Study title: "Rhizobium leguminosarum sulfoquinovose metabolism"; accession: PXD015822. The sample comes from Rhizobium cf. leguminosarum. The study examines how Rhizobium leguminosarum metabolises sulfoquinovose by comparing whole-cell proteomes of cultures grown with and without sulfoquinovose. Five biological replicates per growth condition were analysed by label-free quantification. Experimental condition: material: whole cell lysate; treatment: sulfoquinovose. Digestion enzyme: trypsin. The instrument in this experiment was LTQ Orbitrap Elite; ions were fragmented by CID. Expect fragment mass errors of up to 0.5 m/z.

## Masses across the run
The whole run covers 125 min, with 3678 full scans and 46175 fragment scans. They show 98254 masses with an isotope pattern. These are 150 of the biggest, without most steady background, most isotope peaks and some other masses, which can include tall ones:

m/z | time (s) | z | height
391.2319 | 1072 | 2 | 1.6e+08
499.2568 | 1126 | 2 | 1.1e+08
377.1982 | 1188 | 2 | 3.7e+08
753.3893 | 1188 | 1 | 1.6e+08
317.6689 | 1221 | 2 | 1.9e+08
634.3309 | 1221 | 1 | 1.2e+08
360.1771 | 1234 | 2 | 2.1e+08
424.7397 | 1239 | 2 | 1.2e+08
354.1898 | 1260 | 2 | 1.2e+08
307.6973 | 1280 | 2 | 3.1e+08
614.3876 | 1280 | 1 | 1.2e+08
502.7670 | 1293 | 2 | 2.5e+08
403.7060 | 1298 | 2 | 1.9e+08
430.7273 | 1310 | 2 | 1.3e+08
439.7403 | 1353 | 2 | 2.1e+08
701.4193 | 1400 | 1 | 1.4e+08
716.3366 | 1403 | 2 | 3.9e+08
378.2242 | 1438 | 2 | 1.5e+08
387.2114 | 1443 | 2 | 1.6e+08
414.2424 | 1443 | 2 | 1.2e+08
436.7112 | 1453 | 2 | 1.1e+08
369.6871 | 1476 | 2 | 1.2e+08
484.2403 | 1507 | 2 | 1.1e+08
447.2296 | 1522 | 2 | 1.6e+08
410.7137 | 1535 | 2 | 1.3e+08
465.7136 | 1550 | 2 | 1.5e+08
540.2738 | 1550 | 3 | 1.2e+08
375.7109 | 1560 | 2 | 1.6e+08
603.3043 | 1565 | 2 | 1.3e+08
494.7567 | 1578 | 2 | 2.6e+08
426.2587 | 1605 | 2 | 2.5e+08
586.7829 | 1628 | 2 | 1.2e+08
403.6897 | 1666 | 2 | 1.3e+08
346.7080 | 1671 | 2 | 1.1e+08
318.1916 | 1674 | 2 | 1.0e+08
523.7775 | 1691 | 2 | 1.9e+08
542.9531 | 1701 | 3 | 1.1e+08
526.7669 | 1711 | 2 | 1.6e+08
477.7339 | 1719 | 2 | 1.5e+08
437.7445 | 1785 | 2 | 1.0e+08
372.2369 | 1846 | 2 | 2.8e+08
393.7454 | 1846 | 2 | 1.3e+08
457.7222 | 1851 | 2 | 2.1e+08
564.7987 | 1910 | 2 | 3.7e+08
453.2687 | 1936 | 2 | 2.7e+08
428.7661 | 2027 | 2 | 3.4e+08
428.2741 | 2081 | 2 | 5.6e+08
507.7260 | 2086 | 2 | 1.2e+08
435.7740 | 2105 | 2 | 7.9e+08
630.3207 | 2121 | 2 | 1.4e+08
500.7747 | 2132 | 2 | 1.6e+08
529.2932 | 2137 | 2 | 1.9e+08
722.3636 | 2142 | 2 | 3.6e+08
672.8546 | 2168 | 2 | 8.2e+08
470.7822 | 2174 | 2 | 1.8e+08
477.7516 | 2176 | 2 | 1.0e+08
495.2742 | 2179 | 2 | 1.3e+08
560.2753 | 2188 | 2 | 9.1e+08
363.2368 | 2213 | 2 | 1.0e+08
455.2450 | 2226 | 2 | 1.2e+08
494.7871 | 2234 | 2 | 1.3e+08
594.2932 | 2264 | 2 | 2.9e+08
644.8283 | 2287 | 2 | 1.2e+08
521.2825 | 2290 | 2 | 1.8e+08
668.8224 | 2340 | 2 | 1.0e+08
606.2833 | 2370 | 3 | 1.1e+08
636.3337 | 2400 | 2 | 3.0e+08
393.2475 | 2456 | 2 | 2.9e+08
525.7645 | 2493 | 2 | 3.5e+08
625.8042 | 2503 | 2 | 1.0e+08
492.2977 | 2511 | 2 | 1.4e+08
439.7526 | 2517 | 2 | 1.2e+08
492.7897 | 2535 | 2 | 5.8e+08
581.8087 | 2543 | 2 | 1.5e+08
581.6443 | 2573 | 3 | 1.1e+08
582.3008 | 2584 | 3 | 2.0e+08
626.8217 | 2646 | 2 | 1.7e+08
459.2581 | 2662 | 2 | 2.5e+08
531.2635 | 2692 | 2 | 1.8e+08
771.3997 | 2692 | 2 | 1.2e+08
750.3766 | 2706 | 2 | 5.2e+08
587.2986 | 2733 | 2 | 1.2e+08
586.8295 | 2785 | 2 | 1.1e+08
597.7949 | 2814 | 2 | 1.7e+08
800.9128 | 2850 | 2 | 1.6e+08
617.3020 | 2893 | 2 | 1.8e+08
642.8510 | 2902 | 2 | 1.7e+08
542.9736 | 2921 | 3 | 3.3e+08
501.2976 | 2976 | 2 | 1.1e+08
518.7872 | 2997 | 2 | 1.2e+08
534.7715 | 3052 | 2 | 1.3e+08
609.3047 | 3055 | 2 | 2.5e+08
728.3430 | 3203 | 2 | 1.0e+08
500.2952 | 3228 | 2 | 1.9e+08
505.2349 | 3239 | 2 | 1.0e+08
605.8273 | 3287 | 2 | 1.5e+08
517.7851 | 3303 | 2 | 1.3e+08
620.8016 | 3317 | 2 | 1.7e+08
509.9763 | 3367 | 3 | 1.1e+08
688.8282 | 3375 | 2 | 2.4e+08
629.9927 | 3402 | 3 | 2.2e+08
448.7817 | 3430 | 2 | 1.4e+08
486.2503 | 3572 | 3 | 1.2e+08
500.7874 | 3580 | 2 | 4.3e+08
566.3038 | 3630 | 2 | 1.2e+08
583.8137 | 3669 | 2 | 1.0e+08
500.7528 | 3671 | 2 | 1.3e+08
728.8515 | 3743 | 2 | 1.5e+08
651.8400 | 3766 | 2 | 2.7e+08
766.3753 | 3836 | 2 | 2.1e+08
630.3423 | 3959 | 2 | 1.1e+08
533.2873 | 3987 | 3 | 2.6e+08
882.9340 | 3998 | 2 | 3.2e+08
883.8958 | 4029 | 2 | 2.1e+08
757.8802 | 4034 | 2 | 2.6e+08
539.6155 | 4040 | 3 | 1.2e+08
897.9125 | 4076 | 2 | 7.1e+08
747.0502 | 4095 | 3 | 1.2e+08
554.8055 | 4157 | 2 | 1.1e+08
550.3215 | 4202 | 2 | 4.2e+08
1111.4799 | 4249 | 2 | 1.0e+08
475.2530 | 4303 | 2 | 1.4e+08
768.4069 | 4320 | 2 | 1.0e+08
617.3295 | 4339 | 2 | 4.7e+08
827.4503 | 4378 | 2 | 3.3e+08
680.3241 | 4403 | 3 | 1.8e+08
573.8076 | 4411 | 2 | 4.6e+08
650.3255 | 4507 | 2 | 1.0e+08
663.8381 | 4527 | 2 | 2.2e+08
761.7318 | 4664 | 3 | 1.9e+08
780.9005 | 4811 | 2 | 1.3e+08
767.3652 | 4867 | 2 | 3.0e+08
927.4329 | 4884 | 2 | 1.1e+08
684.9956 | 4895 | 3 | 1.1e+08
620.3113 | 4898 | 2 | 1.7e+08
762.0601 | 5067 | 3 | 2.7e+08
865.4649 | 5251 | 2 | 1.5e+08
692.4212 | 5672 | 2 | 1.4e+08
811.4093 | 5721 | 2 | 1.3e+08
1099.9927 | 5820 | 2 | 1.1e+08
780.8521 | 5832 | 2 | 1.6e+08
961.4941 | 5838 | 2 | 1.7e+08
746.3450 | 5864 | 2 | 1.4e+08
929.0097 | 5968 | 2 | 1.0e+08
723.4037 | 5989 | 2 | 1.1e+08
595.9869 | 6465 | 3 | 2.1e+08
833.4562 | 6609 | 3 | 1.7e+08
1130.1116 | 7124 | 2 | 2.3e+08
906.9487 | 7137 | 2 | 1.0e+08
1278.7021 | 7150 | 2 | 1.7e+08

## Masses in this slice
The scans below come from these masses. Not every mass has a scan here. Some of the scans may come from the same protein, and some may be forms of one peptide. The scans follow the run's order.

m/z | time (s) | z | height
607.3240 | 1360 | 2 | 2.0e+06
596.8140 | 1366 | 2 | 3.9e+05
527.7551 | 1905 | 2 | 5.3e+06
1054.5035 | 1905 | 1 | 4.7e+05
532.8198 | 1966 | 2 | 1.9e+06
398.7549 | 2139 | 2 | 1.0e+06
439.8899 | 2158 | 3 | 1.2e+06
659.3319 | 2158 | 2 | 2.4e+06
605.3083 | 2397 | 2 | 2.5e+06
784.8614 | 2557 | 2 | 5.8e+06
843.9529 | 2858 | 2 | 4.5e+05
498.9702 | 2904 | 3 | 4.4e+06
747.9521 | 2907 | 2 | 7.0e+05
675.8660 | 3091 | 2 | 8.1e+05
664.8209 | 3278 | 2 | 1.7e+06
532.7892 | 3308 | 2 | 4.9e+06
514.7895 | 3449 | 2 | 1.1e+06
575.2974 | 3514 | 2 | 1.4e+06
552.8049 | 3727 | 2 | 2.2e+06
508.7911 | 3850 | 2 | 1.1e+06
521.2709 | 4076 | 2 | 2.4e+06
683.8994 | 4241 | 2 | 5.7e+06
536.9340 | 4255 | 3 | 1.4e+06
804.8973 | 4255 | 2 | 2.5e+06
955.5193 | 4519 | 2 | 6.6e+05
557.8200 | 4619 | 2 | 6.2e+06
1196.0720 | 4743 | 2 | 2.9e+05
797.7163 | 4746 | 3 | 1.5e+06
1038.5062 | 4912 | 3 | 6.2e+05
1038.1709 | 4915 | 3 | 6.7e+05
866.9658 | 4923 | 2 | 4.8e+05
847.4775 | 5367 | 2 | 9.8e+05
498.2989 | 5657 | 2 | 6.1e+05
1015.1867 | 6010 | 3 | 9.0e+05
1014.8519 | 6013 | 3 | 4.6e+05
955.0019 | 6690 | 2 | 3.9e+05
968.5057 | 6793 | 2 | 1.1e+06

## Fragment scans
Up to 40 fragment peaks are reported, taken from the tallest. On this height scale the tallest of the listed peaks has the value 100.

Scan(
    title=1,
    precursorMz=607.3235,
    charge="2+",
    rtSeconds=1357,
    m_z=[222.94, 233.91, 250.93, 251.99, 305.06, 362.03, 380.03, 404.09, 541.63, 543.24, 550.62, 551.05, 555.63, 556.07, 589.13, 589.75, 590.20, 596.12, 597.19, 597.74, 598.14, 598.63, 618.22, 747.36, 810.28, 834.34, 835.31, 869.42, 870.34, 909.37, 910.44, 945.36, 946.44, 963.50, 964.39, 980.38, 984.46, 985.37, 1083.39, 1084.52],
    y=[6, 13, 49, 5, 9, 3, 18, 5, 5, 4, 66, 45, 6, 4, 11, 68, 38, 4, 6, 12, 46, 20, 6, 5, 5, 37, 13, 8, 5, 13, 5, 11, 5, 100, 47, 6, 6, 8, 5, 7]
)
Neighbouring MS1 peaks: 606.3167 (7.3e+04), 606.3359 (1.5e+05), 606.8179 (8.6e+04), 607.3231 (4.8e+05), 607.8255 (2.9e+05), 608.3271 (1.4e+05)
Assignments:
a2	222.94
y2	233.91
b2	250.93
y3	305.06
b3-H2O	362.03
b3	380.03
y4	404.09
y10-H2O++	541.63
y10++	550.62
b5	596.12
precursor-H2O++	598.14
y6	618.22
y7	747.36
b7	810.28
y8	834.34
y8 M+1	835.31
b8	909.37
b8 M+1	910.44
y9-H2O	945.36
y9	963.50
y9 M+1	964.39
b9	980.38
y10-NH3	1083.39
Matches:
* LHESETLVASK (prob. 0.99)
From: 2'-deoxycytidine 5'-triphosphate deaminase (GR257_38075, A0A7K3VVM8, Rhizobium leguminosarum)

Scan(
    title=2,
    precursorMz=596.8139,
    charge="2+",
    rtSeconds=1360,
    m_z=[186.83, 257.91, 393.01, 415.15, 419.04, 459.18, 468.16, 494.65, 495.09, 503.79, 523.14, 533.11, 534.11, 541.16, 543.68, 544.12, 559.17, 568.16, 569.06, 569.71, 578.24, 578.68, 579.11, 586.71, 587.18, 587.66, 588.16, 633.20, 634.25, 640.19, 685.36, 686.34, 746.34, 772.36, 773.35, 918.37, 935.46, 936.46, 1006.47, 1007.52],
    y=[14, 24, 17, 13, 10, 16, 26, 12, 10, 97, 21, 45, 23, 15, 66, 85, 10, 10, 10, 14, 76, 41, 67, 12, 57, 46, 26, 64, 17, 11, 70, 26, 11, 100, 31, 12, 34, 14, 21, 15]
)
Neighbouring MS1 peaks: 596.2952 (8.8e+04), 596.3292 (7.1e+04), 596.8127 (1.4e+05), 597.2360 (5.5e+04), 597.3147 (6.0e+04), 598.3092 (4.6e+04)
Assignments:
b3	257.91
a4	393.01
y4	459.18
y8++	468.16
y9-H2O++	494.65
y9++	503.79
y10-H2O++	559.17
y10++	568.16
precursor-H2O++	587.66
y6	685.36
y6 M+1	686.34
y7	772.36
y7 M+1	773.35
b9	918.37
y8	935.46
y8 M+1	936.46
y9	1006.47
y9 M+1	1007.52
Matches:
* GEAYSPEALKK (prob. 0.99)
From: Surface antigen family protein (DLJ82_2632, A0A2Z4YFX4, Rhizobium leguminosarum)

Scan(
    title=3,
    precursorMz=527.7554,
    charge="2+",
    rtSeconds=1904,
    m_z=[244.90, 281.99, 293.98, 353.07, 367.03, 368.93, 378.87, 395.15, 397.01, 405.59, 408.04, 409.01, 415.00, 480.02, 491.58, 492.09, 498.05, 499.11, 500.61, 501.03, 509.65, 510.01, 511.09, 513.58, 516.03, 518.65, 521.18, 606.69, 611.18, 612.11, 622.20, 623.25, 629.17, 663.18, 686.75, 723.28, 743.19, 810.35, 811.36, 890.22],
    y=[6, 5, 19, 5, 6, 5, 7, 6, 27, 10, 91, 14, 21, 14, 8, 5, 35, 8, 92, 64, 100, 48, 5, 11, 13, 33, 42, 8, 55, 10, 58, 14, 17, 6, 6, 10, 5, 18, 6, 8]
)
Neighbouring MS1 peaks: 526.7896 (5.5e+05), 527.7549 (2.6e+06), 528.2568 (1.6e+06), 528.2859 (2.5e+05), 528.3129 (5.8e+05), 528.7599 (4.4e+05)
Assignments:
b2	244.90
y2	293.98
y6-H2O++	353.07
y7++	405.59
y3	408.04
y3 M+1	409.01
b4-H2O	415.00
b5-H2O	516.03
precursor-H2O++	518.65
y4	521.18
y5	622.20
y5 M+1	623.25
b6-H2O	629.17
y6	723.28
b7-H2O	743.19
y7	810.35
y7 M+1	811.36
b8-H2O	890.22
Matches:
* EDSTTINFK (prob. 0.98)
From: Class I SAM-dependent methyltransferase (HLI17_12030, A0A7Y2R4A5, Rhizobium laguerreae)

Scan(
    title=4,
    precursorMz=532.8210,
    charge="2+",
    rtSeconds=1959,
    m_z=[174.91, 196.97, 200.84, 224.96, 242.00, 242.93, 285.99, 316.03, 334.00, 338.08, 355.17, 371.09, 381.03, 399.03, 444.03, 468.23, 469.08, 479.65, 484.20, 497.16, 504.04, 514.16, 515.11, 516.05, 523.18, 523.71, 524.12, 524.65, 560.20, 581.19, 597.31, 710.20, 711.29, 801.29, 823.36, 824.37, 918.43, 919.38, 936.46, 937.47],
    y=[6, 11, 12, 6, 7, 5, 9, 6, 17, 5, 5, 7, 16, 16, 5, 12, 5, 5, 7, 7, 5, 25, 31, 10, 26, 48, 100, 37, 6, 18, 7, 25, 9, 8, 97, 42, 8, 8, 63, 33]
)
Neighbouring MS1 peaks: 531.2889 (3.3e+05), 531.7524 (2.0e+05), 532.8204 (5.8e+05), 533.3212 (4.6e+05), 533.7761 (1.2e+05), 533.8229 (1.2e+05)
Assignments:
b2-NH3	224.96
b2	242.00
b3-NH3	338.08
b3	355.17
y4	468.23
b4	484.20
precursor-H2O++	524.12
y5	581.19
b5	597.31
y6	710.20
y6 M+1	711.29
y7	823.36
y7 M+1	824.37
b8	918.43
y8	936.46
y8 M+1	937.47
Matches:
* KIIEIGTYK (prob. 0.99)
From: Class I SAM-dependent methyltransferase (HLI17_12030, A0A7Y2R4A5, Rhizobium laguerreae)

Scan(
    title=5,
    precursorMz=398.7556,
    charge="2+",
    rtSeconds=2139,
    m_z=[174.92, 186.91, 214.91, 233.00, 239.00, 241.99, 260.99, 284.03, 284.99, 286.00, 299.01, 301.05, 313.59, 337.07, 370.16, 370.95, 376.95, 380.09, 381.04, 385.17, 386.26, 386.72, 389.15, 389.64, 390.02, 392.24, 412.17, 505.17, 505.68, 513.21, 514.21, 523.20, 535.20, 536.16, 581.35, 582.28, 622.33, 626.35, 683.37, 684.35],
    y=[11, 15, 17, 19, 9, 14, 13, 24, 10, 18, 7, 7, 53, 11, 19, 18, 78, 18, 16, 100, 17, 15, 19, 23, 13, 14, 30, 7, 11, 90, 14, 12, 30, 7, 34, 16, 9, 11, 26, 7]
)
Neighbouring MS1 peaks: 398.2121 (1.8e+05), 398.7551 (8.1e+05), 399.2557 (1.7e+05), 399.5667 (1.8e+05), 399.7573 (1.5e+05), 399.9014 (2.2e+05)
Assignments:
y1	174.92
b3	284.03
y5++	313.59
y3	385.17
y3 M+1	386.26
precursor-H2O++	389.64
b4	412.17
y4	513.21
y4 M+1	514.21
b6	622.33
y5	626.35
y6	683.37
y6 M+1	684.35
Matches:
* LGIQPIR (prob. 0.85)
From: PBP1A family penicillin-binding protein (ELI03_05330, A0A4V2IIV7, Rhizobium leguminosarum)

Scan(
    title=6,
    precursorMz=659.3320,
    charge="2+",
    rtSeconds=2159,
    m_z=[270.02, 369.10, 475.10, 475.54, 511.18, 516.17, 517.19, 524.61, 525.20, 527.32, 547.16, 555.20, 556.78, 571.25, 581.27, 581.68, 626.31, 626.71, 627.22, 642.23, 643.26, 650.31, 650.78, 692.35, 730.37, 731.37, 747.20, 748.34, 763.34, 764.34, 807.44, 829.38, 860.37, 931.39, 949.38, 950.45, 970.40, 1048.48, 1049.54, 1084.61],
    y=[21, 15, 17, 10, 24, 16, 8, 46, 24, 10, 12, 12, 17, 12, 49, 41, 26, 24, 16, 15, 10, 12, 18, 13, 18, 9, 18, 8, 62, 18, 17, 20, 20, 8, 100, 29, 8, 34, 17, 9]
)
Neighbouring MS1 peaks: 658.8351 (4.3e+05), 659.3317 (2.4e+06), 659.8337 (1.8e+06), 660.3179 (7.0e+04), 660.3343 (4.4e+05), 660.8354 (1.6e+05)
Assignments:
b4	369.10
y4	511.18
y8++	524.61
a5	527.32
b5	555.20
y9++	581.27
y5	626.31
precursor-H2O++	650.31
b6	692.35
y6	763.34
y6 M+1	764.34
b7	807.44
y7-H2O	931.39
y7	949.38
y7 M+1	950.45
b8	970.40
y8	1048.48
y8 M+1	1049.54
b9	1084.61
Matches:
* GVIVWHDYNSK (prob. 0.99)
From: Class I SAM-dependent methyltransferase (HLI17_12030, A0A7Y2R4A5, Rhizobium laguerreae)

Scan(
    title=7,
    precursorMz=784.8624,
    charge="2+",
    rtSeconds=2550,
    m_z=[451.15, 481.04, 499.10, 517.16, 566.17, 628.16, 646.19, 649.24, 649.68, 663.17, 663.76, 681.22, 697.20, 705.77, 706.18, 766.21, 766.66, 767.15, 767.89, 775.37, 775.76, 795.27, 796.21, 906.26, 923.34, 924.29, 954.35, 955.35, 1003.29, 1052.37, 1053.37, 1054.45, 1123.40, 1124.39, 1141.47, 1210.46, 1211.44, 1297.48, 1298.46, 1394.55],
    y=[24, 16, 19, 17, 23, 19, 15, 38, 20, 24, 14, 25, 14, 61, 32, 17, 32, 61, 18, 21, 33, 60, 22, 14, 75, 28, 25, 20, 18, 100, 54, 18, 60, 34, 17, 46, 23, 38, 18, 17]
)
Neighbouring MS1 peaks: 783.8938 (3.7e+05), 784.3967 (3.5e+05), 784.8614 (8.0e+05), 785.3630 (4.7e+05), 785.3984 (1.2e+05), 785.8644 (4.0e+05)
Assignments:
y3	451.15
b6-H2O	499.10
b6	517.16
y4	566.17
b7-H2O	628.16
b7	646.19
y11++	649.24
y5-H2O	663.17
y5	681.22
y12++	705.77
precursor-H2O++	775.76
y6	795.27
y6 M+1	796.21
y7-NH3	906.26
y7	923.34
y7 M+1	924.29
b10	1003.29
y8	1052.37
y8 M+1	1053.37
y9	1123.40
y9 M+1	1124.39
y10	1210.46
y10 M+1	1211.44
y11	1297.48
y11 M+1	1298.46
b13	1394.55
Matches:
* SALSSAEQNDDYLR (prob. 0.99)
From: Class I SAM-dependent methyltransferase (HLI17_12030, A0A7Y2R4A5, Rhizobium laguerreae)

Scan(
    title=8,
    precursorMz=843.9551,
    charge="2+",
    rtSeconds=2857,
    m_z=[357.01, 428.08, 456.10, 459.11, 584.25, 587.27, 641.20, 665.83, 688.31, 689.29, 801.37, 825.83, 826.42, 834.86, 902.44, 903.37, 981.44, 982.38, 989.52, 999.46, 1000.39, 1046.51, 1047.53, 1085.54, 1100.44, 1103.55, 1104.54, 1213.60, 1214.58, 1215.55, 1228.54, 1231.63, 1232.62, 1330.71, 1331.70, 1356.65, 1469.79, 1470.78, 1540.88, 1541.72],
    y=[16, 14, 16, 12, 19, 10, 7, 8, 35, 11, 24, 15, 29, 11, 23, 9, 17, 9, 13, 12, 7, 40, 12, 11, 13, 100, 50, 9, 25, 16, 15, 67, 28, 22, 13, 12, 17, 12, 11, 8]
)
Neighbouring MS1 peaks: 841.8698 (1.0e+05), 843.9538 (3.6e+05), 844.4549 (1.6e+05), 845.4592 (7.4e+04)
Assignments:
b4	357.01
b5	456.10
y4	459.11
b6	584.25
y5	587.27
b7	641.20
y13++	665.83
y6	688.31
y6 M+1	689.29
y7	801.37
precursor-H2O++	834.86
y8	902.44
y8 M+1	903.37
b11-H2O	981.44
y9	989.52
b11	999.46
b11 M+1	1000.39
y10	1046.51
y10 M+1	1047.53
y11-H2O	1085.54
b12	1100.44
y11	1103.55
y11 M+1	1104.54
y12-H2O	1213.60
y12-NH3	1214.58
y12-NH3 M+1	1215.55
b13	1228.54
y12	1231.63
y12 M+1	1232.62
y13	1330.71
y13 M+1	1331.70
b14	1356.65
b15	1469.79
b15 M+1	1470.78
b16	1540.88
Matches:
* AGEVVQGGSTLTQQLAK (prob. 0.99)
From: PBP1A family penicillin-binding protein (ELI03_05330, A0A4V2IIV7, Rhizobium leguminosarum)

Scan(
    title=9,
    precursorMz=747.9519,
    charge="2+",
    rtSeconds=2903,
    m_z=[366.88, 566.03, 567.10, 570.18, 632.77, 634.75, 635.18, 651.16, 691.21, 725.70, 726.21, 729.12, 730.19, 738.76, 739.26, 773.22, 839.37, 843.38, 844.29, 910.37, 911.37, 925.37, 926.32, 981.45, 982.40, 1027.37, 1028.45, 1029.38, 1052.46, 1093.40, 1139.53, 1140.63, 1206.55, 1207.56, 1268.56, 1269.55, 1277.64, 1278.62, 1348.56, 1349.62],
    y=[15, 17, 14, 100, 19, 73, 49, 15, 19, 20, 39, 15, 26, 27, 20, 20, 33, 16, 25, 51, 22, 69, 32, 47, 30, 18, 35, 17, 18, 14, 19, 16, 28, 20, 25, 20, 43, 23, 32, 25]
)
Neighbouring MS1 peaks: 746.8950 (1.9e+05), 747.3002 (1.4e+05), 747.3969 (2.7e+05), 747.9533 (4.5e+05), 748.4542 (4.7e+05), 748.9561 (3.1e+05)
Assignments:
y6	570.18
y13++	634.75
y14++	691.21
y7	726.21
precursor-H2O++	738.76
y8	839.37
y9	910.37
y9 M+1	911.37
b9	925.37
b9 M+1	926.32
y10	981.45
y10 M+1	982.40
y11	1052.46
b11	1093.40
y12	1139.53
y12 M+1	1140.63
b12	1206.55
b12 M+1	1207.56
y13	1268.56
y13 M+1	1269.55
b13	1277.64
b13 M+1	1278.62
b14	1348.56
b14 M+1	1349.62
Matches:
* LIESAAALRPALAAK (prob. 0.99)
From: Class I SAM-dependent methyltransferase (HLI17_12030, A0A7Y2R4A5, Rhizobium laguerreae)

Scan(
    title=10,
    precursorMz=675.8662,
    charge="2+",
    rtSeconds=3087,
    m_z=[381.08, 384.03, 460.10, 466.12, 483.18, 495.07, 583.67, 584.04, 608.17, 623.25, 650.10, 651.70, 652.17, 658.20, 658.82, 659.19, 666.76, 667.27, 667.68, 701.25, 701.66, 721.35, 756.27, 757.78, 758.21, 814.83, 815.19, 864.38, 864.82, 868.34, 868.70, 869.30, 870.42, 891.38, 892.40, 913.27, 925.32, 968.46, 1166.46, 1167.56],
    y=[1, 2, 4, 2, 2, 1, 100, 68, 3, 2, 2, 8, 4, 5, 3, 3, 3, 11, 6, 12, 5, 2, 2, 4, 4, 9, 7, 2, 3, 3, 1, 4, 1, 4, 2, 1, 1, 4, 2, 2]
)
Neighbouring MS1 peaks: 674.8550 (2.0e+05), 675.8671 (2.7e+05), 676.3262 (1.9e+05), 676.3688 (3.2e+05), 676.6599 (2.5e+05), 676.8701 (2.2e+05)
Assignments:
y4	460.10
y11++	583.67
y6-H2O	652.17
precursor-H2O++	666.76
b9	891.38
b9 M+1	892.40
y11	1166.46
y11 M+1	1167.56
Matches:
* AIPGVENPLPSEK (prob. 0.75)
From: PBP1A family penicillin-binding protein (ELI03_05330, A0A4V2IIV7, Rhizobium leguminosarum), if the peptide is right

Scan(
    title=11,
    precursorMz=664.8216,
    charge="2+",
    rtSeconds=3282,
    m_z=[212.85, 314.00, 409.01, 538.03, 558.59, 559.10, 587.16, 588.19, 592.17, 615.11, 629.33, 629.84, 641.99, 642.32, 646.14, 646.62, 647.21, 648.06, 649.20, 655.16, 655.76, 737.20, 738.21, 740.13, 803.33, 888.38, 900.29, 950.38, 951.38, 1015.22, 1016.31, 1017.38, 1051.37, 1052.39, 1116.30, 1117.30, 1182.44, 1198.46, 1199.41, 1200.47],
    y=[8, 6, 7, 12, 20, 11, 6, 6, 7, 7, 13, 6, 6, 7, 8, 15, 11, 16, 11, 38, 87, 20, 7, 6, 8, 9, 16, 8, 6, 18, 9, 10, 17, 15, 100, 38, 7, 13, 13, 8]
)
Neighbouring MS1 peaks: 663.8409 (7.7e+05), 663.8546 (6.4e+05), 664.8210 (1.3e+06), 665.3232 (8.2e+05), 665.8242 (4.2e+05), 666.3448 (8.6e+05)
Assignments:
b2	212.85
b3	314.00
y3	409.01
y4	538.03
y9++	558.59
b5	592.17
y10++	615.11
b6-NH3	646.14
y5-H2O	648.06
precursor-H2O++	655.76
y6	737.20
y6 M+1	738.21
y7	900.29
y8	1015.22
y8 M+1	1016.31
y9	1116.30
y9 M+1	1117.30
b10	1182.44
Matches:
* VITDYAQEFDK (prob. 0.99)
From: 2'-deoxycytidine 5'-triphosphate deaminase (GR257_38075, A0A7K3VVM8, Rhizobium leguminosarum)

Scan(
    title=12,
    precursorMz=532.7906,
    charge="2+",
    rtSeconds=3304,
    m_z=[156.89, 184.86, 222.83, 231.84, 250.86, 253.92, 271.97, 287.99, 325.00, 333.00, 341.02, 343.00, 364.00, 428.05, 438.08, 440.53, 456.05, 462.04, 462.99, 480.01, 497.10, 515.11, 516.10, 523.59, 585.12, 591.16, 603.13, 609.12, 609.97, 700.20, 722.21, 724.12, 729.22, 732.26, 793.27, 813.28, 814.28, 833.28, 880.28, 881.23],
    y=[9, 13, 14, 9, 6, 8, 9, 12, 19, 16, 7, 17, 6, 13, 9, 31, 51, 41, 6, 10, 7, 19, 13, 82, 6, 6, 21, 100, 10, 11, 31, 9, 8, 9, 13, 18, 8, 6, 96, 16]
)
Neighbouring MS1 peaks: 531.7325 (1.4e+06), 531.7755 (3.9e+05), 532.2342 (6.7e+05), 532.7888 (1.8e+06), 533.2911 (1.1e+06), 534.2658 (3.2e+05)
Assignments:
y1-H2O or a2	156.89
b2	184.86
y2	231.84
b3-H2O	253.92
b3	271.97
b4-H2O	325.00
y3	333.00
b4	343.00
b5-H2O	438.08
y8++	440.53
b5	456.05
y4	462.04
y4 M+1	462.99
y9++	497.10
precursor-H2O++	523.59
b6-H2O	585.12
y5-H2O	591.16
b6	603.13
y5	609.12
y5 M+1	609.97
y6	722.21
b7	732.26
y7	793.27
b8	833.28
y8	880.28
y8 M+1	881.23
Matches:
* AISALFETGR (prob. 0.99)
From: 2'-deoxycytidine 5'-triphosphate deaminase (GR257_38075, A0A7K3VVM8, Rhizobium leguminosarum)

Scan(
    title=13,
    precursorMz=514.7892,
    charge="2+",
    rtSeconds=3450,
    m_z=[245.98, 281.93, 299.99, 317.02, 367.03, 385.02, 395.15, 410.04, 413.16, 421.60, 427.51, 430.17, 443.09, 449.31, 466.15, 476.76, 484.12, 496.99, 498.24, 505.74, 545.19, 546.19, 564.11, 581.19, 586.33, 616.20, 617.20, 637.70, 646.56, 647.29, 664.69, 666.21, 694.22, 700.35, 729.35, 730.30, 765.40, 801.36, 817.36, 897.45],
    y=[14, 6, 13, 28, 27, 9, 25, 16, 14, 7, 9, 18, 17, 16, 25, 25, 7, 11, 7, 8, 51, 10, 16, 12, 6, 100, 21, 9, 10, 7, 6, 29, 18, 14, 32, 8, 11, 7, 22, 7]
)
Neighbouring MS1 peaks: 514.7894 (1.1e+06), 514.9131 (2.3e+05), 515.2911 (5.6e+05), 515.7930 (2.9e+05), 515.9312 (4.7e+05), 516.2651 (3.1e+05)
Assignments:
y2	245.98
b3-H2O	281.93
b3	299.99
y3	317.02
b4-H2O	395.15
b4	413.16
y8++	421.60
y4	430.17
b5-H2O	466.15
b5	484.12
precursor-H2O++	505.74
y5	545.19
y5 M+1	546.19
b6-H2O	581.19
y6	616.20
y6 M+1	617.20
b7-H2O	694.22
y7	729.35
y7 M+1	730.30
Matches:
* EGLIADIAAR (prob. 0.50)
* EGLLADIAAR (prob. 0.50)
Mass alone cannot separate the I and L versions.
From: SURF1-like protein (A4A59_33310, A0A154I902, Rhizobium leguminosarum)

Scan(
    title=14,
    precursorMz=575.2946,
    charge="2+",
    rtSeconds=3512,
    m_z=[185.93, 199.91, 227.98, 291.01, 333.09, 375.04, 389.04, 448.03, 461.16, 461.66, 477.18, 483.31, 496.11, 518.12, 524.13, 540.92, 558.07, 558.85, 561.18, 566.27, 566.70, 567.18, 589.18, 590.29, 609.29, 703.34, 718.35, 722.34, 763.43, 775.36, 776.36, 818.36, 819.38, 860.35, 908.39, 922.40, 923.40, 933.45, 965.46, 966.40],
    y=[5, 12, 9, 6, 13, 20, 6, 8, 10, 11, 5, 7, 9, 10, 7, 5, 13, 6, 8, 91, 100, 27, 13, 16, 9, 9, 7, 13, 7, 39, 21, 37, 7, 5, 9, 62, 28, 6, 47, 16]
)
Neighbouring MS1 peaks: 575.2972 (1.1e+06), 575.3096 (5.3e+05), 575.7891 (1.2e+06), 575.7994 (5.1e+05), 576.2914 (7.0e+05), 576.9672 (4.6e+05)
Assignments:
a2	199.91
b2	227.98
b3	375.04
y3	389.04
y8++	461.66
y4	518.12
b5	561.18
precursor-H2O++	566.27
y5	589.18
y6	718.35
y7	775.36
y7 M+1	776.36
y8	922.40
y8 M+1	923.40
Matches:
* NLFGEAETLR (prob. 0.90)
From: Surface antigen family protein (DLJ82_2632, A0A2Z4YFX4, Rhizobium leguminosarum)

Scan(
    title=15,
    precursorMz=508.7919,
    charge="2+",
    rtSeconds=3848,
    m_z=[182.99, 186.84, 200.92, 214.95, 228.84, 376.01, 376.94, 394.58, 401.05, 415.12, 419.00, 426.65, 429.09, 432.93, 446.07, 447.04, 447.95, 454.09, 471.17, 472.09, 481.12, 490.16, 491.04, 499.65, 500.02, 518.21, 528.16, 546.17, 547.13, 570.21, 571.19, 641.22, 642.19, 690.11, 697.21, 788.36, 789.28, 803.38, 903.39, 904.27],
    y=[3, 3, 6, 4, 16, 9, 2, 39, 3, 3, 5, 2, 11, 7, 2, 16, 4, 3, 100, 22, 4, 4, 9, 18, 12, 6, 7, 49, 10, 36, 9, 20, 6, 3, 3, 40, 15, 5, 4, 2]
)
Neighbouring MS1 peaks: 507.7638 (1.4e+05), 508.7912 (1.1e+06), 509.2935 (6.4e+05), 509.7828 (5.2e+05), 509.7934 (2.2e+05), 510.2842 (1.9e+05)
Assignments:
a2	200.92
b2	228.84
b3	376.01
b3 M+1	376.94
y7++	394.58
b4-H2O	429.09
b4	447.04
b4 M+1	447.95
y4-NH3	454.09
y4	471.17
y4 M+1	472.09
precursor-H2O++	499.65
a5	518.21
b5-H2O	528.16
b5	546.17
b5 M+1	547.13
y5	570.21
y5 M+1	571.19
y6	641.22
y6 M+1	642.19
y7	788.36
y7 M+1	789.28
y8	903.39
y8 M+1	904.27
Matches:
* LDFAVPLNK (prob. 0.99)
From: a variant or close relative of Surface antigen family protein (DLJ82_2632, A0A2Z4YFX4, Rhizobium leguminosarum)

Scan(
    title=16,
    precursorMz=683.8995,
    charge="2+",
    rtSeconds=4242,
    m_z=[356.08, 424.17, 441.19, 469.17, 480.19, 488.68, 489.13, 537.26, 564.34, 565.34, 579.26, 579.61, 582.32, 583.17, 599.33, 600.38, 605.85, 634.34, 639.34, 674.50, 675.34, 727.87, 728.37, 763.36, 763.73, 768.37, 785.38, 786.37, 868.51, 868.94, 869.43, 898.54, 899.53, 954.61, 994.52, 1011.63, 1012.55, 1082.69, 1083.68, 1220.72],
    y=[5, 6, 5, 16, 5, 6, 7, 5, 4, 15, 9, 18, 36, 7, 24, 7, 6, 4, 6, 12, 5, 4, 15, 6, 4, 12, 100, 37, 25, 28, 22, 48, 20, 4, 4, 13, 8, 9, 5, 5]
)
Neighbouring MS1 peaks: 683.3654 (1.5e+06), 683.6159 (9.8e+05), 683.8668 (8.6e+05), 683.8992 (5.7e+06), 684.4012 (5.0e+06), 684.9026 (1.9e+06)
Assignments:
b4	356.08
b5	469.17
b6-H2O	564.34
b6-NH3	565.34
b6	582.32
b6 M+1	583.17
y5	599.33
y5 M+1	600.38
y11++	605.85
y12++	634.34
b7	639.34
y6	728.37
b8	768.37
y7	785.38
y7 M+1	786.37
y8	898.54
y8 M+1	899.53
y9	1011.63
y9 M+1	1012.55
y10	1082.69
y10 M+1	1083.68
b12	1220.72
Matches:
* VGQALLGEPELLK (prob. 0.99)
From: 2'-deoxycytidine 5'-triphosphate deaminase (GR257_38075, A0A7K3VVM8, Rhizobium leguminosarum)

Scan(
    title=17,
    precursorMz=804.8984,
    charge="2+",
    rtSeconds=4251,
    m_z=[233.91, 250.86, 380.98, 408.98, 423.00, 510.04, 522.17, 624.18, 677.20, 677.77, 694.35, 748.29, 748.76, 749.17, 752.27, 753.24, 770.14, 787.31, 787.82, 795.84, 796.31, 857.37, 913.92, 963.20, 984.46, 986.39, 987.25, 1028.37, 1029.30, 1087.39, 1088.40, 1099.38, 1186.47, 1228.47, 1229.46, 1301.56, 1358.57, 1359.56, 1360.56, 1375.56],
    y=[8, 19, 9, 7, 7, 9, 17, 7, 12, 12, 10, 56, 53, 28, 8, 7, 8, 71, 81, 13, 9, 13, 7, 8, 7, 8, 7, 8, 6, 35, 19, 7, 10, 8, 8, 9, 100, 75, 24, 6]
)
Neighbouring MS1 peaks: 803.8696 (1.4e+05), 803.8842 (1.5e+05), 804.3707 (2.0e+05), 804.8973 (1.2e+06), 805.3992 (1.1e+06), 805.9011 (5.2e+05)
Assignments:
b2	250.86
y3	380.98
b4	423.00
y4	510.04
b5	522.17
y6-NH3	677.20
y6	694.35
y13++	748.29
b7	752.27
precursor-H2O++	795.84
y7	857.37
y8	986.39
b9	1028.37
b9 M+1	1029.30
y9	1087.39
y9 M+1	1088.40
b10	1099.38
y10	1186.47
b11	1228.47
y11	1301.56
y12	1358.57
y12 M+1	1359.56
b12	1375.56
Matches:
* IHGDVTEYLAEFSK (prob. 0.99)
From: Class I SAM-dependent methyltransferase (HLI17_12030, A0A7Y2R4A5, Rhizobium laguerreae)

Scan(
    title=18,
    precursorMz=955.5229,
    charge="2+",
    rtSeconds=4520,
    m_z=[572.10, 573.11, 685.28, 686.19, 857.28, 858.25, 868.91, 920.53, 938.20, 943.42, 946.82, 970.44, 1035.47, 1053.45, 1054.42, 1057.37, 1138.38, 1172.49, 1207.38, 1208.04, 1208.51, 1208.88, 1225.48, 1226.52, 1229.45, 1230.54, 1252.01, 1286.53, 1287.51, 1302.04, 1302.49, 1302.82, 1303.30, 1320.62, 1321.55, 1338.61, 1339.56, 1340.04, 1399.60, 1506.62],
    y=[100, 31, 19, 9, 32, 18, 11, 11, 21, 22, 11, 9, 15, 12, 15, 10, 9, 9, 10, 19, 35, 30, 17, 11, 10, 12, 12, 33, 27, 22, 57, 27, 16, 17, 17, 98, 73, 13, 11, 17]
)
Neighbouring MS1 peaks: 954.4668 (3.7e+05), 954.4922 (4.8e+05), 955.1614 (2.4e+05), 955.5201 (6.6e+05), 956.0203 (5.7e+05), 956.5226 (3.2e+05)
Assignments:
y5	572.10
y5 M+1	573.11
y6	685.28
y6 M+1	686.19
y8	857.28
y8 M+1	858.25
y9	970.44
b12-H2O	1035.47
b12	1053.45
y10	1057.37
y11	1172.49
b14	1225.48
b14 M+1	1226.52
y12	1229.45
y13	1286.53
y13 M+1	1287.51
b15-H2O	1320.62
b15	1338.61
b15 M+1	1339.56
y14	1399.60
b17	1506.62
Matches:
* VAAGVLIGGDSIGDIPATQR (prob. 0.99)
From: Surface antigen family protein (DLJ82_2632, A0A2Z4YFX4, Rhizobium leguminosarum)

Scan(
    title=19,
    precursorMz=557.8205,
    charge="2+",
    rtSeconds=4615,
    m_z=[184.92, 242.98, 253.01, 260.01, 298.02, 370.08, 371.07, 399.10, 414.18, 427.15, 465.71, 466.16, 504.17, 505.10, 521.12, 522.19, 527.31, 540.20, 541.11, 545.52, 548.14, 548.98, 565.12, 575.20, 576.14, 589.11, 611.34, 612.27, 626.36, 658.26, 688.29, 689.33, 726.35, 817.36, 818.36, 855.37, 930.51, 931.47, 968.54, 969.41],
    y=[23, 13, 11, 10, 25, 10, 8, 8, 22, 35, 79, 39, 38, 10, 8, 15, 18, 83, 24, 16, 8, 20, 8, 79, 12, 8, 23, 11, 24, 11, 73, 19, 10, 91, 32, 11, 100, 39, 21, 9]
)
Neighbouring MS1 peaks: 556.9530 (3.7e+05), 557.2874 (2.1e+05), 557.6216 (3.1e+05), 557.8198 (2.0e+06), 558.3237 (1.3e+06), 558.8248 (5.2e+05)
Assignments:
b2	184.92
y2-NH3	242.98
y2	260.01
b3	298.02
a4	399.10
b4	427.15
y8++	465.71
y4	504.17
y4 M+1	505.10
b5-H2O or y9++	522.19
b5	540.20
b5 M+1	541.11
precursor-H2O++	548.98
y5	575.20
y5 M+1	576.14
b6	611.34
b6 M+1	612.27
y6	688.29
y6 M+1	689.33
b7	726.35
y7	817.36
y7 M+1	818.36
b8	855.37
y8	930.51
y8 M+1	931.47
b9	968.54
b9 M+1	969.41
Matches:
* ALLELADELK (prob. 0.99)
From: Class I SAM-dependent methyltransferase (HLI17_12030, A0A7Y2R4A5, Rhizobium laguerreae)

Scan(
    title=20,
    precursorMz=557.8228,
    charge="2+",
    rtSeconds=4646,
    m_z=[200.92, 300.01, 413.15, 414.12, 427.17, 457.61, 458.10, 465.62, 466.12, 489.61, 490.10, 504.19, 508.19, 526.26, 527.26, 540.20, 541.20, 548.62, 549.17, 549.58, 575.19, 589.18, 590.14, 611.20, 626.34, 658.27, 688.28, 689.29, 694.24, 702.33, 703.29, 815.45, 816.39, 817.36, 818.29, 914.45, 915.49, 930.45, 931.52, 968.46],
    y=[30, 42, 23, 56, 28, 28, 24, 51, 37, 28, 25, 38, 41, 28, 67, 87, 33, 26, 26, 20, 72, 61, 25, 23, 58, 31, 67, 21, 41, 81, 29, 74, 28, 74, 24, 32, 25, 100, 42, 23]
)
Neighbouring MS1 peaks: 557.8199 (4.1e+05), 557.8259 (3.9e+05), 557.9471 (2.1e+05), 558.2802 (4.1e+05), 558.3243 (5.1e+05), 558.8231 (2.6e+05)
The same precursor as scan 19. The peaks in common include that scan's b6, b9, y4, y5, y6, y7, y8 and y8++.
Assignments:
b4	427.17
y8++	465.62
y4	504.19
b5	540.20
b5 M+1	541.20
precursor-H2O++	548.62
y5	575.19
b6	611.20
y6	688.28
y6 M+1	689.29
y7	817.36
y7 M+1	818.29
y8	930.45
y8 M+1	931.52
b9	968.46
Matches:
* ALLELADELK (prob. 0.99)
From: Class I SAM-dependent methyltransferase (HLI17_12030, A0A7Y2R4A5, Rhizobium laguerreae)

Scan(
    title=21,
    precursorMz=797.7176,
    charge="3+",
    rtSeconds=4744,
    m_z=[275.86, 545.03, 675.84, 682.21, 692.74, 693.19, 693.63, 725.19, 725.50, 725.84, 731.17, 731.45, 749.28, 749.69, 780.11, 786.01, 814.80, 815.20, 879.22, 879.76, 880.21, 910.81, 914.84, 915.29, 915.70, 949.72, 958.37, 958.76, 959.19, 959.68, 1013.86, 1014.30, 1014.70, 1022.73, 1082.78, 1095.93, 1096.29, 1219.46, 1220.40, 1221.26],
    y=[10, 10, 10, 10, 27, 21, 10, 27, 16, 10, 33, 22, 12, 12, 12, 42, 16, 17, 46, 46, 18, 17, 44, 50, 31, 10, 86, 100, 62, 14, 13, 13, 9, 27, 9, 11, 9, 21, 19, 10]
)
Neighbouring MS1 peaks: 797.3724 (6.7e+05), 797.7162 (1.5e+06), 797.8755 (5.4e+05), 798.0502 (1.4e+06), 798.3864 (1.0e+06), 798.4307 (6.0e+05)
Assignments:
y18+++	682.21
y12++	692.74
y19+++	731.17
y13++	749.69
y14++	815.20
y15++	879.76
y16++	915.29
y17++	958.76
y18++	1022.73
y19++	1095.93
Matches:
* EAFQSAEMIFIDGGHENQIVR (prob. 0.90)
From: Class I SAM-dependent methyltransferase (HLI17_12030, A0A7Y2R4A5, Rhizobium laguerreae)

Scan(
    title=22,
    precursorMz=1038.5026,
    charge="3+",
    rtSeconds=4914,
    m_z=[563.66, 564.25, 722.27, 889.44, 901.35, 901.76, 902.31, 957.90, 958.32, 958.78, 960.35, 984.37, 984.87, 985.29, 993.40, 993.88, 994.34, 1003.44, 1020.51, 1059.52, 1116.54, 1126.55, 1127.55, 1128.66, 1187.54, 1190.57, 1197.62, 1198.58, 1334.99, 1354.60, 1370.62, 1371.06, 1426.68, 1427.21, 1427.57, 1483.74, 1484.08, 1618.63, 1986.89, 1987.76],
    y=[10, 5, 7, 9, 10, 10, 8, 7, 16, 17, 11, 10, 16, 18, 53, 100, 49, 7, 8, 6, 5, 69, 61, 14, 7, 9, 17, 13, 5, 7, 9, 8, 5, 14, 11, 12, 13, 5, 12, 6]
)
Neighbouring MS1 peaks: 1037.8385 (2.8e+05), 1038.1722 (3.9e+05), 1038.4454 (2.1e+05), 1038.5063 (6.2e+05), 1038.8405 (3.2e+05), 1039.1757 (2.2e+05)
Assignments: no ion series assigned
Matches: no reliable match

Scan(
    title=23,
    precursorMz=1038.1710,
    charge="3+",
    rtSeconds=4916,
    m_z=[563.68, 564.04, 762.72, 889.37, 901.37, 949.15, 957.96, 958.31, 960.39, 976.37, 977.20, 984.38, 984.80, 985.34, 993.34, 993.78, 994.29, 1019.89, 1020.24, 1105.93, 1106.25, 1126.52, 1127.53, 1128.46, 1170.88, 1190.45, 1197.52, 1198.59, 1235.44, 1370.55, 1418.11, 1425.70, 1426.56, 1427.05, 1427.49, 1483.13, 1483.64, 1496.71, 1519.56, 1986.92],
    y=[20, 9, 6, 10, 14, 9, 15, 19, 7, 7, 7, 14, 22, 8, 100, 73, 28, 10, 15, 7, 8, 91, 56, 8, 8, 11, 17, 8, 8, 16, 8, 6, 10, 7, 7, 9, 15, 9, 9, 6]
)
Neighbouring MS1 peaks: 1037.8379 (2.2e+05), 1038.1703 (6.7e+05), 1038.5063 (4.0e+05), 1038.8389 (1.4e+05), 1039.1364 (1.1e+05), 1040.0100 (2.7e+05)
Assignments:
b11++ or y12++	563.68
b15++	762.72
y9 or b17++	901.37
b18-H2O++ or b18-NH3++	949.15
b18++	958.31
b19-H2O++ or y20-H2O++	984.38
b19++ or y20++	993.34
b22++	1106.25
y12	1126.52
y12 M+1	1127.53
b23++	1170.88
y24++	1190.45
y13	1197.52
y13 M+1	1198.59
b28++	1370.55
b29-NH3++ or b29-H2O++	1418.11
y15	1425.70
b29++	1426.56
Matches:
* EVQFGGDAANHNPADYDLAPGAEAGSLAIIK with an M+1 precursor (prob. 0.80)
* EVQFGGDAANHNPADYDLAPGAQ[Deamidated]AGSLAIIK with an M+1 precursor (prob. 0.10)

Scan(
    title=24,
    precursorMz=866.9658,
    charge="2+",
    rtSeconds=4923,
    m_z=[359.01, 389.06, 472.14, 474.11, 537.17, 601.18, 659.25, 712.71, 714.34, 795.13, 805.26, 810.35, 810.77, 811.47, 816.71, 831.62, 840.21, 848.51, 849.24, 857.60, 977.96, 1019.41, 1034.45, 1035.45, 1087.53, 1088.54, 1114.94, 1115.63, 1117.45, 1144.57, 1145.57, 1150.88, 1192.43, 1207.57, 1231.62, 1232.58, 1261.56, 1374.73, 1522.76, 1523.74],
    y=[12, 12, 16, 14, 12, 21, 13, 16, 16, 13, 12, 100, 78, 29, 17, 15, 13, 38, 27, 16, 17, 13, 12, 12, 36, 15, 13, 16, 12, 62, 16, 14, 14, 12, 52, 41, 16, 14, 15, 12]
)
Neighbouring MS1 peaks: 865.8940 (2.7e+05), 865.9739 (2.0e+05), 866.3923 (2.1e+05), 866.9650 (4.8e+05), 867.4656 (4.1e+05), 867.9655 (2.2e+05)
Assignments:
y3	359.01
y4	472.14
a5	474.11
y5	601.18
y6	714.34
y15++	810.35
b10	1019.41
y9	1087.53
y9 M+1	1088.54
y10	1144.57
y10 M+1	1145.57
y11	1231.62
y11 M+1	1232.58
b12	1261.56
b13	1374.73
y14	1522.76
y14 M+1	1523.74
Matches:
* IPAGYSGPLYLEISPR (prob. 0.98)
From: 2'-deoxycytidine 5'-triphosphate deaminase (GR257_38075, A0A7K3VVM8, Rhizobium leguminosarum)

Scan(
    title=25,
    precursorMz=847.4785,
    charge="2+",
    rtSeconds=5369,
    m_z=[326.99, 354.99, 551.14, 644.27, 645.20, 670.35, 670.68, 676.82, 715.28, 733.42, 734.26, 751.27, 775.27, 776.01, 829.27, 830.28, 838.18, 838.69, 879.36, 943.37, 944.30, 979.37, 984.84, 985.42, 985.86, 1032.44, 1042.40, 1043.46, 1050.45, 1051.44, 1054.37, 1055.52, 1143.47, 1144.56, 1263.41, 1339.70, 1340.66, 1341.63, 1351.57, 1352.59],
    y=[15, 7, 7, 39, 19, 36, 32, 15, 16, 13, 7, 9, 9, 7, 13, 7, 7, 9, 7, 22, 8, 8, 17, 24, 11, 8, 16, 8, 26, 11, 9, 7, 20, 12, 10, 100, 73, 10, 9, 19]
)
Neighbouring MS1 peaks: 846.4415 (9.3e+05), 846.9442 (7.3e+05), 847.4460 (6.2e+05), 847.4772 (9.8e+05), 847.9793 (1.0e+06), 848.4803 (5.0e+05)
Assignments:
a4	326.99
b4	354.99
b6	551.14
y6	644.27
y6 M+1	645.20
y13++	670.35
y7	715.28
b8	751.27
y15++	775.27
precursor-H2O++	838.69
y9	943.37
y9 M+1	944.30
b10	979.37
b11-H2O	1032.44
y10	1042.40
y10 M+1	1043.46
b11	1050.45
b11 M+1	1051.44
y11	1143.47
y11 M+1	1144.56
y13	1339.70
y13 M+1	1340.66
Matches:
* SGPIPVTVDIAPGPVFK (prob. 0.90)
From: Surface antigen family protein (DLJ82_2632, A0A2Z4YFX4, Rhizobium leguminosarum)

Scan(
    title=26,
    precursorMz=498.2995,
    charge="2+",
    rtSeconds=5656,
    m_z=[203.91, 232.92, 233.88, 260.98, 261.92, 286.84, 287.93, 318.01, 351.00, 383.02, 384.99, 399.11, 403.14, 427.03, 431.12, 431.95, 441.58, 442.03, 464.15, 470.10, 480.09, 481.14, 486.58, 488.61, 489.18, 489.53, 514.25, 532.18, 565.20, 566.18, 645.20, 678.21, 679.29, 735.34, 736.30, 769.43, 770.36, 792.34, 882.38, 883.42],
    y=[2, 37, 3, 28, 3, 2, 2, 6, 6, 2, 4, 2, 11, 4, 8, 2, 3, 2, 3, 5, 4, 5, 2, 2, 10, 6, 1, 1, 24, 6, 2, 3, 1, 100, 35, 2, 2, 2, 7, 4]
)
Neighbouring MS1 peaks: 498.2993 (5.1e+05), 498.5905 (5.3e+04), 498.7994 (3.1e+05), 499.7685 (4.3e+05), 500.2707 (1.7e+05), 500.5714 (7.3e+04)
Assignments:
a2 or y4++	232.92
b2	260.98
b3	318.01
y3	351.00
a4	403.14
b4	431.12
b4 M+1	431.95
y8++	441.58
y4	464.15
precursor-H2O++	489.18
b5	532.18
y5	565.20
y5 M+1	566.18
y6	678.21
y6 M+1	679.29
y7	735.34
y7 M+1	736.30
b7	792.34
y8	882.38
y8 M+1	883.42
Matches:
* LFGITIFGK (prob. 0.99)
From: Surface antigen family protein (DLJ82_2632, A0A2Z4YFX4, Rhizobium leguminosarum)

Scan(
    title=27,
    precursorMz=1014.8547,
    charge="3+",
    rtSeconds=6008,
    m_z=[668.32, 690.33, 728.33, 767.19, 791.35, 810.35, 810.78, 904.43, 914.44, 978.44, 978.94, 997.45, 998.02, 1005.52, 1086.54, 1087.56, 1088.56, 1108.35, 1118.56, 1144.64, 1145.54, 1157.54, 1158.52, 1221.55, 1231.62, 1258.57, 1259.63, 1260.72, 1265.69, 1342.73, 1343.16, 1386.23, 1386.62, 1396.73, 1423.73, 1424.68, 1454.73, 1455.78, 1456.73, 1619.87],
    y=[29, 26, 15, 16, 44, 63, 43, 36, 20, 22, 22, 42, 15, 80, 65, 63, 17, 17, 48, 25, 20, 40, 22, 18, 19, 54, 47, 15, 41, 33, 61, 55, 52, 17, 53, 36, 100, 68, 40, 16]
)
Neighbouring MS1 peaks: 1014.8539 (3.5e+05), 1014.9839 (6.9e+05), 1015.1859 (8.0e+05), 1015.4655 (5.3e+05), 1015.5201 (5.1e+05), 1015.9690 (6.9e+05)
Compared with scan 24, this peptide measures about 1309.63 Da heavier. Shared peaks include scan 24's y10, y11 and y15++.
Assignments:
b7	791.35
y15++	810.35
b18++	978.94
y10	1144.64
y10 M+1	1145.54
b22++	1221.55
y11	1231.62
b24++	1343.16
b25++	1386.23
b12	1423.73
b12 M+1	1424.68
y15	1619.87
Matches:
* VITDYAQEFDKIPAGYSGPLYLEISPR (prob. 0.60)
* VITDYAQEFDKIPSGYAGPLYLEISPR (prob. 0.30)
The evidence is split between these peptides.
From: 2'-deoxycytidine 5'-triphosphate deaminase (GR257_38075, A0A7K3VVM8, Rhizobium leguminosarum), if the peptide is right

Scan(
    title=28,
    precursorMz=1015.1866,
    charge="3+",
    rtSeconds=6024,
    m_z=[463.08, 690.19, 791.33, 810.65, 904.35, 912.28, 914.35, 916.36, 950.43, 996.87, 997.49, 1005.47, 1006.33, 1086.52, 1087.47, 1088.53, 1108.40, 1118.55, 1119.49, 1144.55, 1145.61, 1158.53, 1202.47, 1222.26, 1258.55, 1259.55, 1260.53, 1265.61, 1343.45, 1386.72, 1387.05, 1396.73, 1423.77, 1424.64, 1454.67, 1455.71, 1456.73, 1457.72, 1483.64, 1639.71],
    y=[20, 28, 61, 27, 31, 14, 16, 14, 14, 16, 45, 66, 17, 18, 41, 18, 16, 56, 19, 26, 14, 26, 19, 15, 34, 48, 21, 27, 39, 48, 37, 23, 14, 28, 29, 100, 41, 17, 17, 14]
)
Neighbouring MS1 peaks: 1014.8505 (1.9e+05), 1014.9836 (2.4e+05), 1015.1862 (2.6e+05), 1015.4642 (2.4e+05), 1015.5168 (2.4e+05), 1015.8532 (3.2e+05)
Assignments:
b7	791.33
y15++	810.65
b17++	950.43
y9	1087.47
y9 M+1	1088.53
y10	1144.55
y10 M+1	1145.61
b12	1423.77
Matches:
* VITDYAQEFDKIPAGYSGPLYLEISPR with an M+1 precursor (prob. 0.35)
* VITDYAQ[Deamidated]EFDKIPAGYSGPLYLEISPR (prob. 0.05)
A deamidated peptide is hard to tell from a heavier isotope of the unmodified one.
From: 2'-deoxycytidine 5'-triphosphate deaminase (GR257_38075, A0A7K3VVM8, Rhizobium leguminosarum), if the peptide is right

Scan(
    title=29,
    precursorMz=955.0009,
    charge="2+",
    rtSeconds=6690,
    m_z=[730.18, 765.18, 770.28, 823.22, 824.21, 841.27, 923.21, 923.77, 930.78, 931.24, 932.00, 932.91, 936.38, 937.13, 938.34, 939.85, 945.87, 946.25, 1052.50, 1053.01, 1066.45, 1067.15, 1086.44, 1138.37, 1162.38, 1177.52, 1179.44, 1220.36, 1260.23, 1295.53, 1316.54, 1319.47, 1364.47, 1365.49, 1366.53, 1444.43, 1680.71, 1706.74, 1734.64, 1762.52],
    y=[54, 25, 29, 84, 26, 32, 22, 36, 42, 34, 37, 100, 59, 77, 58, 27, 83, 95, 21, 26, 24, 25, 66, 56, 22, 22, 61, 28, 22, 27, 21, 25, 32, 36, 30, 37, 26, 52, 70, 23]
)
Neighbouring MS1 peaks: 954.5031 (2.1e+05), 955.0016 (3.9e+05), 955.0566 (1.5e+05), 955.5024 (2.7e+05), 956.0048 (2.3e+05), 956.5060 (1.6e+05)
Assignments:
b7	770.28
b8-H2O	823.22
b8	841.27
y9	937.13
y10	1066.45
y13	1364.47
Matches:
* NITDVNLAESAMLAGLFK with an M+2 precursor (prob. 0.45)
From: PBP1A family penicillin-binding protein (ELI03_05330, A0A4V2IIV7, Rhizobium leguminosarum), if the peptide is right

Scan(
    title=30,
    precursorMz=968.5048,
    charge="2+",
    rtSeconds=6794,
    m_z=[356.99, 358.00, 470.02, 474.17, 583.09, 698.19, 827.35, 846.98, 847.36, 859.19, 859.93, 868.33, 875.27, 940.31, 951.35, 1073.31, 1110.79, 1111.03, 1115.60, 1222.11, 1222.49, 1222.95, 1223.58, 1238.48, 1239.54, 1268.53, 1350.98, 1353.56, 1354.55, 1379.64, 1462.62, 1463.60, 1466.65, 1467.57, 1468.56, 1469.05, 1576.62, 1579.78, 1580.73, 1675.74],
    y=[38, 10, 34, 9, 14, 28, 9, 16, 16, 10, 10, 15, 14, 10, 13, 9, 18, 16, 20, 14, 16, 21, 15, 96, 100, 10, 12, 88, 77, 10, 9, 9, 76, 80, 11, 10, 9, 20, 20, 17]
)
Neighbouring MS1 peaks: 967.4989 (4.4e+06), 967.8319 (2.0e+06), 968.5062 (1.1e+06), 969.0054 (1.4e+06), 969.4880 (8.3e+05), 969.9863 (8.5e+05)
Assignments:
b3	356.99
b3 M+1	358.00
b4	470.02
y4	474.17
b5	583.09
b6	698.19
y14++	847.36
y10	1238.48
y11	1353.56
y11 M+1	1354.55
b12	1462.62
b12 M+1	1463.60
y12	1466.65
y12 M+1	1467.57
y13	1579.78
y13 M+1	1580.73
y14-NH3	1675.74
Matches:
* NELILDPDEFYILVSR (prob. 0.90)
From: 2'-deoxycytidine 5'-triphosphate deaminase (GR257_38075, A0A7K3VVM8, Rhizobium leguminosarum)

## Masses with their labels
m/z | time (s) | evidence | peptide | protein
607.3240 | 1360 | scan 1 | LHESETLVASK | 2'-deoxycytidine 5'-triphosphate deaminase (A0A7K3VVM8)
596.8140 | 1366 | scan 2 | GEAYSPEALKK | Surface antigen family protein (A0A2Z4YFX4)
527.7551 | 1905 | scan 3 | EDSTTINFK | Class I SAM-dependent methyltransferase (A0A7Y2R4A5)
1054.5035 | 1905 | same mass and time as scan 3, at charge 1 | EDSTTINFK | Class I SAM-dependent methyltransferase (A0A7Y2R4A5)
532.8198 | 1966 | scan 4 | KIIEIGTYK | Class I SAM-dependent methyltransferase (A0A7Y2R4A5)
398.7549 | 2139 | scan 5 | LGIQPIR | PBP1A family penicillin-binding protein (A0A4V2IIV7)
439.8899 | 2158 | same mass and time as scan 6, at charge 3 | GVIVWHDYNSK | Class I SAM-dependent methyltransferase (A0A7Y2R4A5)
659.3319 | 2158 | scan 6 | GVIVWHDYNSK | Class I SAM-dependent methyltransferase (A0A7Y2R4A5)
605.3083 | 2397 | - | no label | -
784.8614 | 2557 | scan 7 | SALSSAEQNDDYLR | Class I SAM-dependent methyltransferase (A0A7Y2R4A5)
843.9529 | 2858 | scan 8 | AGEVVQGGSTLTQQLAK | PBP1A family penicillin-binding protein (A0A4V2IIV7)
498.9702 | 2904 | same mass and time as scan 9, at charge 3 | LIESAAALRPALAAK | Class I SAM-dependent methyltransferase (A0A7Y2R4A5)
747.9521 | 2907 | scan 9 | LIESAAALRPALAAK | Class I SAM-dependent methyltransferase (A0A7Y2R4A5)
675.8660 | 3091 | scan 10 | AIPGVENPLPSEK (uncertain) | PBP1A family penicillin-binding protein (A0A4V2IIV7), if the peptide is right
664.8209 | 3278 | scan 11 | VITDYAQEFDK | 2'-deoxycytidine 5'-triphosphate deaminase (A0A7K3VVM8)
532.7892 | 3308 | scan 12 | AISALFETGR | 2'-deoxycytidine 5'-triphosphate deaminase (A0A7K3VVM8)
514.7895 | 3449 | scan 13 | EGLIADIAAR (I or L uncertain) | SURF1-like protein (A0A154I902)
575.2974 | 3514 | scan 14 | NLFGEAETLR | Surface antigen family protein (A0A2Z4YFX4)
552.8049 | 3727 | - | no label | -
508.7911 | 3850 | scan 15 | LDFAVPLNK | a variant or close relative of Surface antigen family protein (A0A2Z4YFX4)
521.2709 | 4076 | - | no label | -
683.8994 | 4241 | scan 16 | VGQALLGEPELLK | 2'-deoxycytidine 5'-triphosphate deaminase (A0A7K3VVM8)
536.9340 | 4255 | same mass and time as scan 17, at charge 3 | IHGDVTEYLAEFSK | Class I SAM-dependent methyltransferase (A0A7Y2R4A5)
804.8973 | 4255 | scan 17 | IHGDVTEYLAEFSK | Class I SAM-dependent methyltransferase (A0A7Y2R4A5)
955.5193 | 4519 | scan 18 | VAAGVLIGGDSIGDIPATQR | Surface antigen family protein (A0A2Z4YFX4)
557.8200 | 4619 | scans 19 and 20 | ALLELADELK | Class I SAM-dependent methyltransferase (A0A7Y2R4A5)
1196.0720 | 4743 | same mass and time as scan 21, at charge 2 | EAFQSAEMIFIDGGHENQIVR | Class I SAM-dependent methyltransferase (A0A7Y2R4A5)
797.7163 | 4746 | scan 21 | EAFQSAEMIFIDGGHENQIVR | Class I SAM-dependent methyltransferase (A0A7Y2R4A5)
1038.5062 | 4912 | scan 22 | no label | -
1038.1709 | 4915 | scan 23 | EVQFGGDAANHNPADYDLAPGAEAGSLAIIK with an M+1 precursor (uncertain) | -
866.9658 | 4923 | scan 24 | IPAGYSGPLYLEISPR | 2'-deoxycytidine 5'-triphosphate deaminase (A0A7K3VVM8)
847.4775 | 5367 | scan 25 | SGPIPVTVDIAPGPVFK | Surface antigen family protein (A0A2Z4YFX4)
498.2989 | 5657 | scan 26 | LFGITIFGK | Surface antigen family protein (A0A2Z4YFX4)
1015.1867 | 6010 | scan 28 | VITDYAQEFDKIPAGYSGPLYLEISPR with an M+1 precursor (only a guess) | 2'-deoxycytidine 5'-triphosphate deaminase (A0A7K3VVM8), if the peptide is right
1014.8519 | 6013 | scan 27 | VITDYAQEFDKIPAGYSGPLYLEISPR (uncertain) | 2'-deoxycytidine 5'-triphosphate deaminase (A0A7K3VVM8), if the peptide is right
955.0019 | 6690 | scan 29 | NITDVNLAESAMLAGLFK with an M+2 precursor (only a guess) | PBP1A family penicillin-binding protein (A0A4V2IIV7), if the peptide is right
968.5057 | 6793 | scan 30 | NELILDPDEFYILVSR | 2'-deoxycytidine 5'-triphosphate deaminase (A0A7K3VVM8)

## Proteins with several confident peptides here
- Scans 1, 11, 12, 16, 24 and 30: 6 peptides of 2'-deoxycytidine 5'-triphosphate deaminase (GR257_38075, A0A7K3VVM8, Rhizobium leguminosarum). These scans cover residues 12-21, 120-146, 165-188 and 245-260 of its 363 residues. Scans 27 and 28 may belong here too.
- Scans 2, 14, 15, 18, 25 and 26: 6 peptides of Surface antigen family protein (DLJ82_2632, A0A2Z4YFX4, Rhizobium leguminosarum) or of its close relatives.
- Scans 3, 4, 6, 7, 9, 17, 19, 20 and 21: 8 peptides of Class I SAM-dependent methyltransferase (HLI17_12030, A0A7Y2R4A5, Rhizobium laguerreae). These scans cover residues 4-18, 28-37, 73-81, 118-131, 158-187 and 200-224 of its 245 residues.
- Scans 5 and 8: 2 peptides of PBP1A family penicillin-binding protein (ELI03_05330, A0A4V2IIV7, Rhizobium leguminosarum). These scans cover residues 187-203 and 495-501 of its 736 residues. Scans 10 and 29 may belong here too.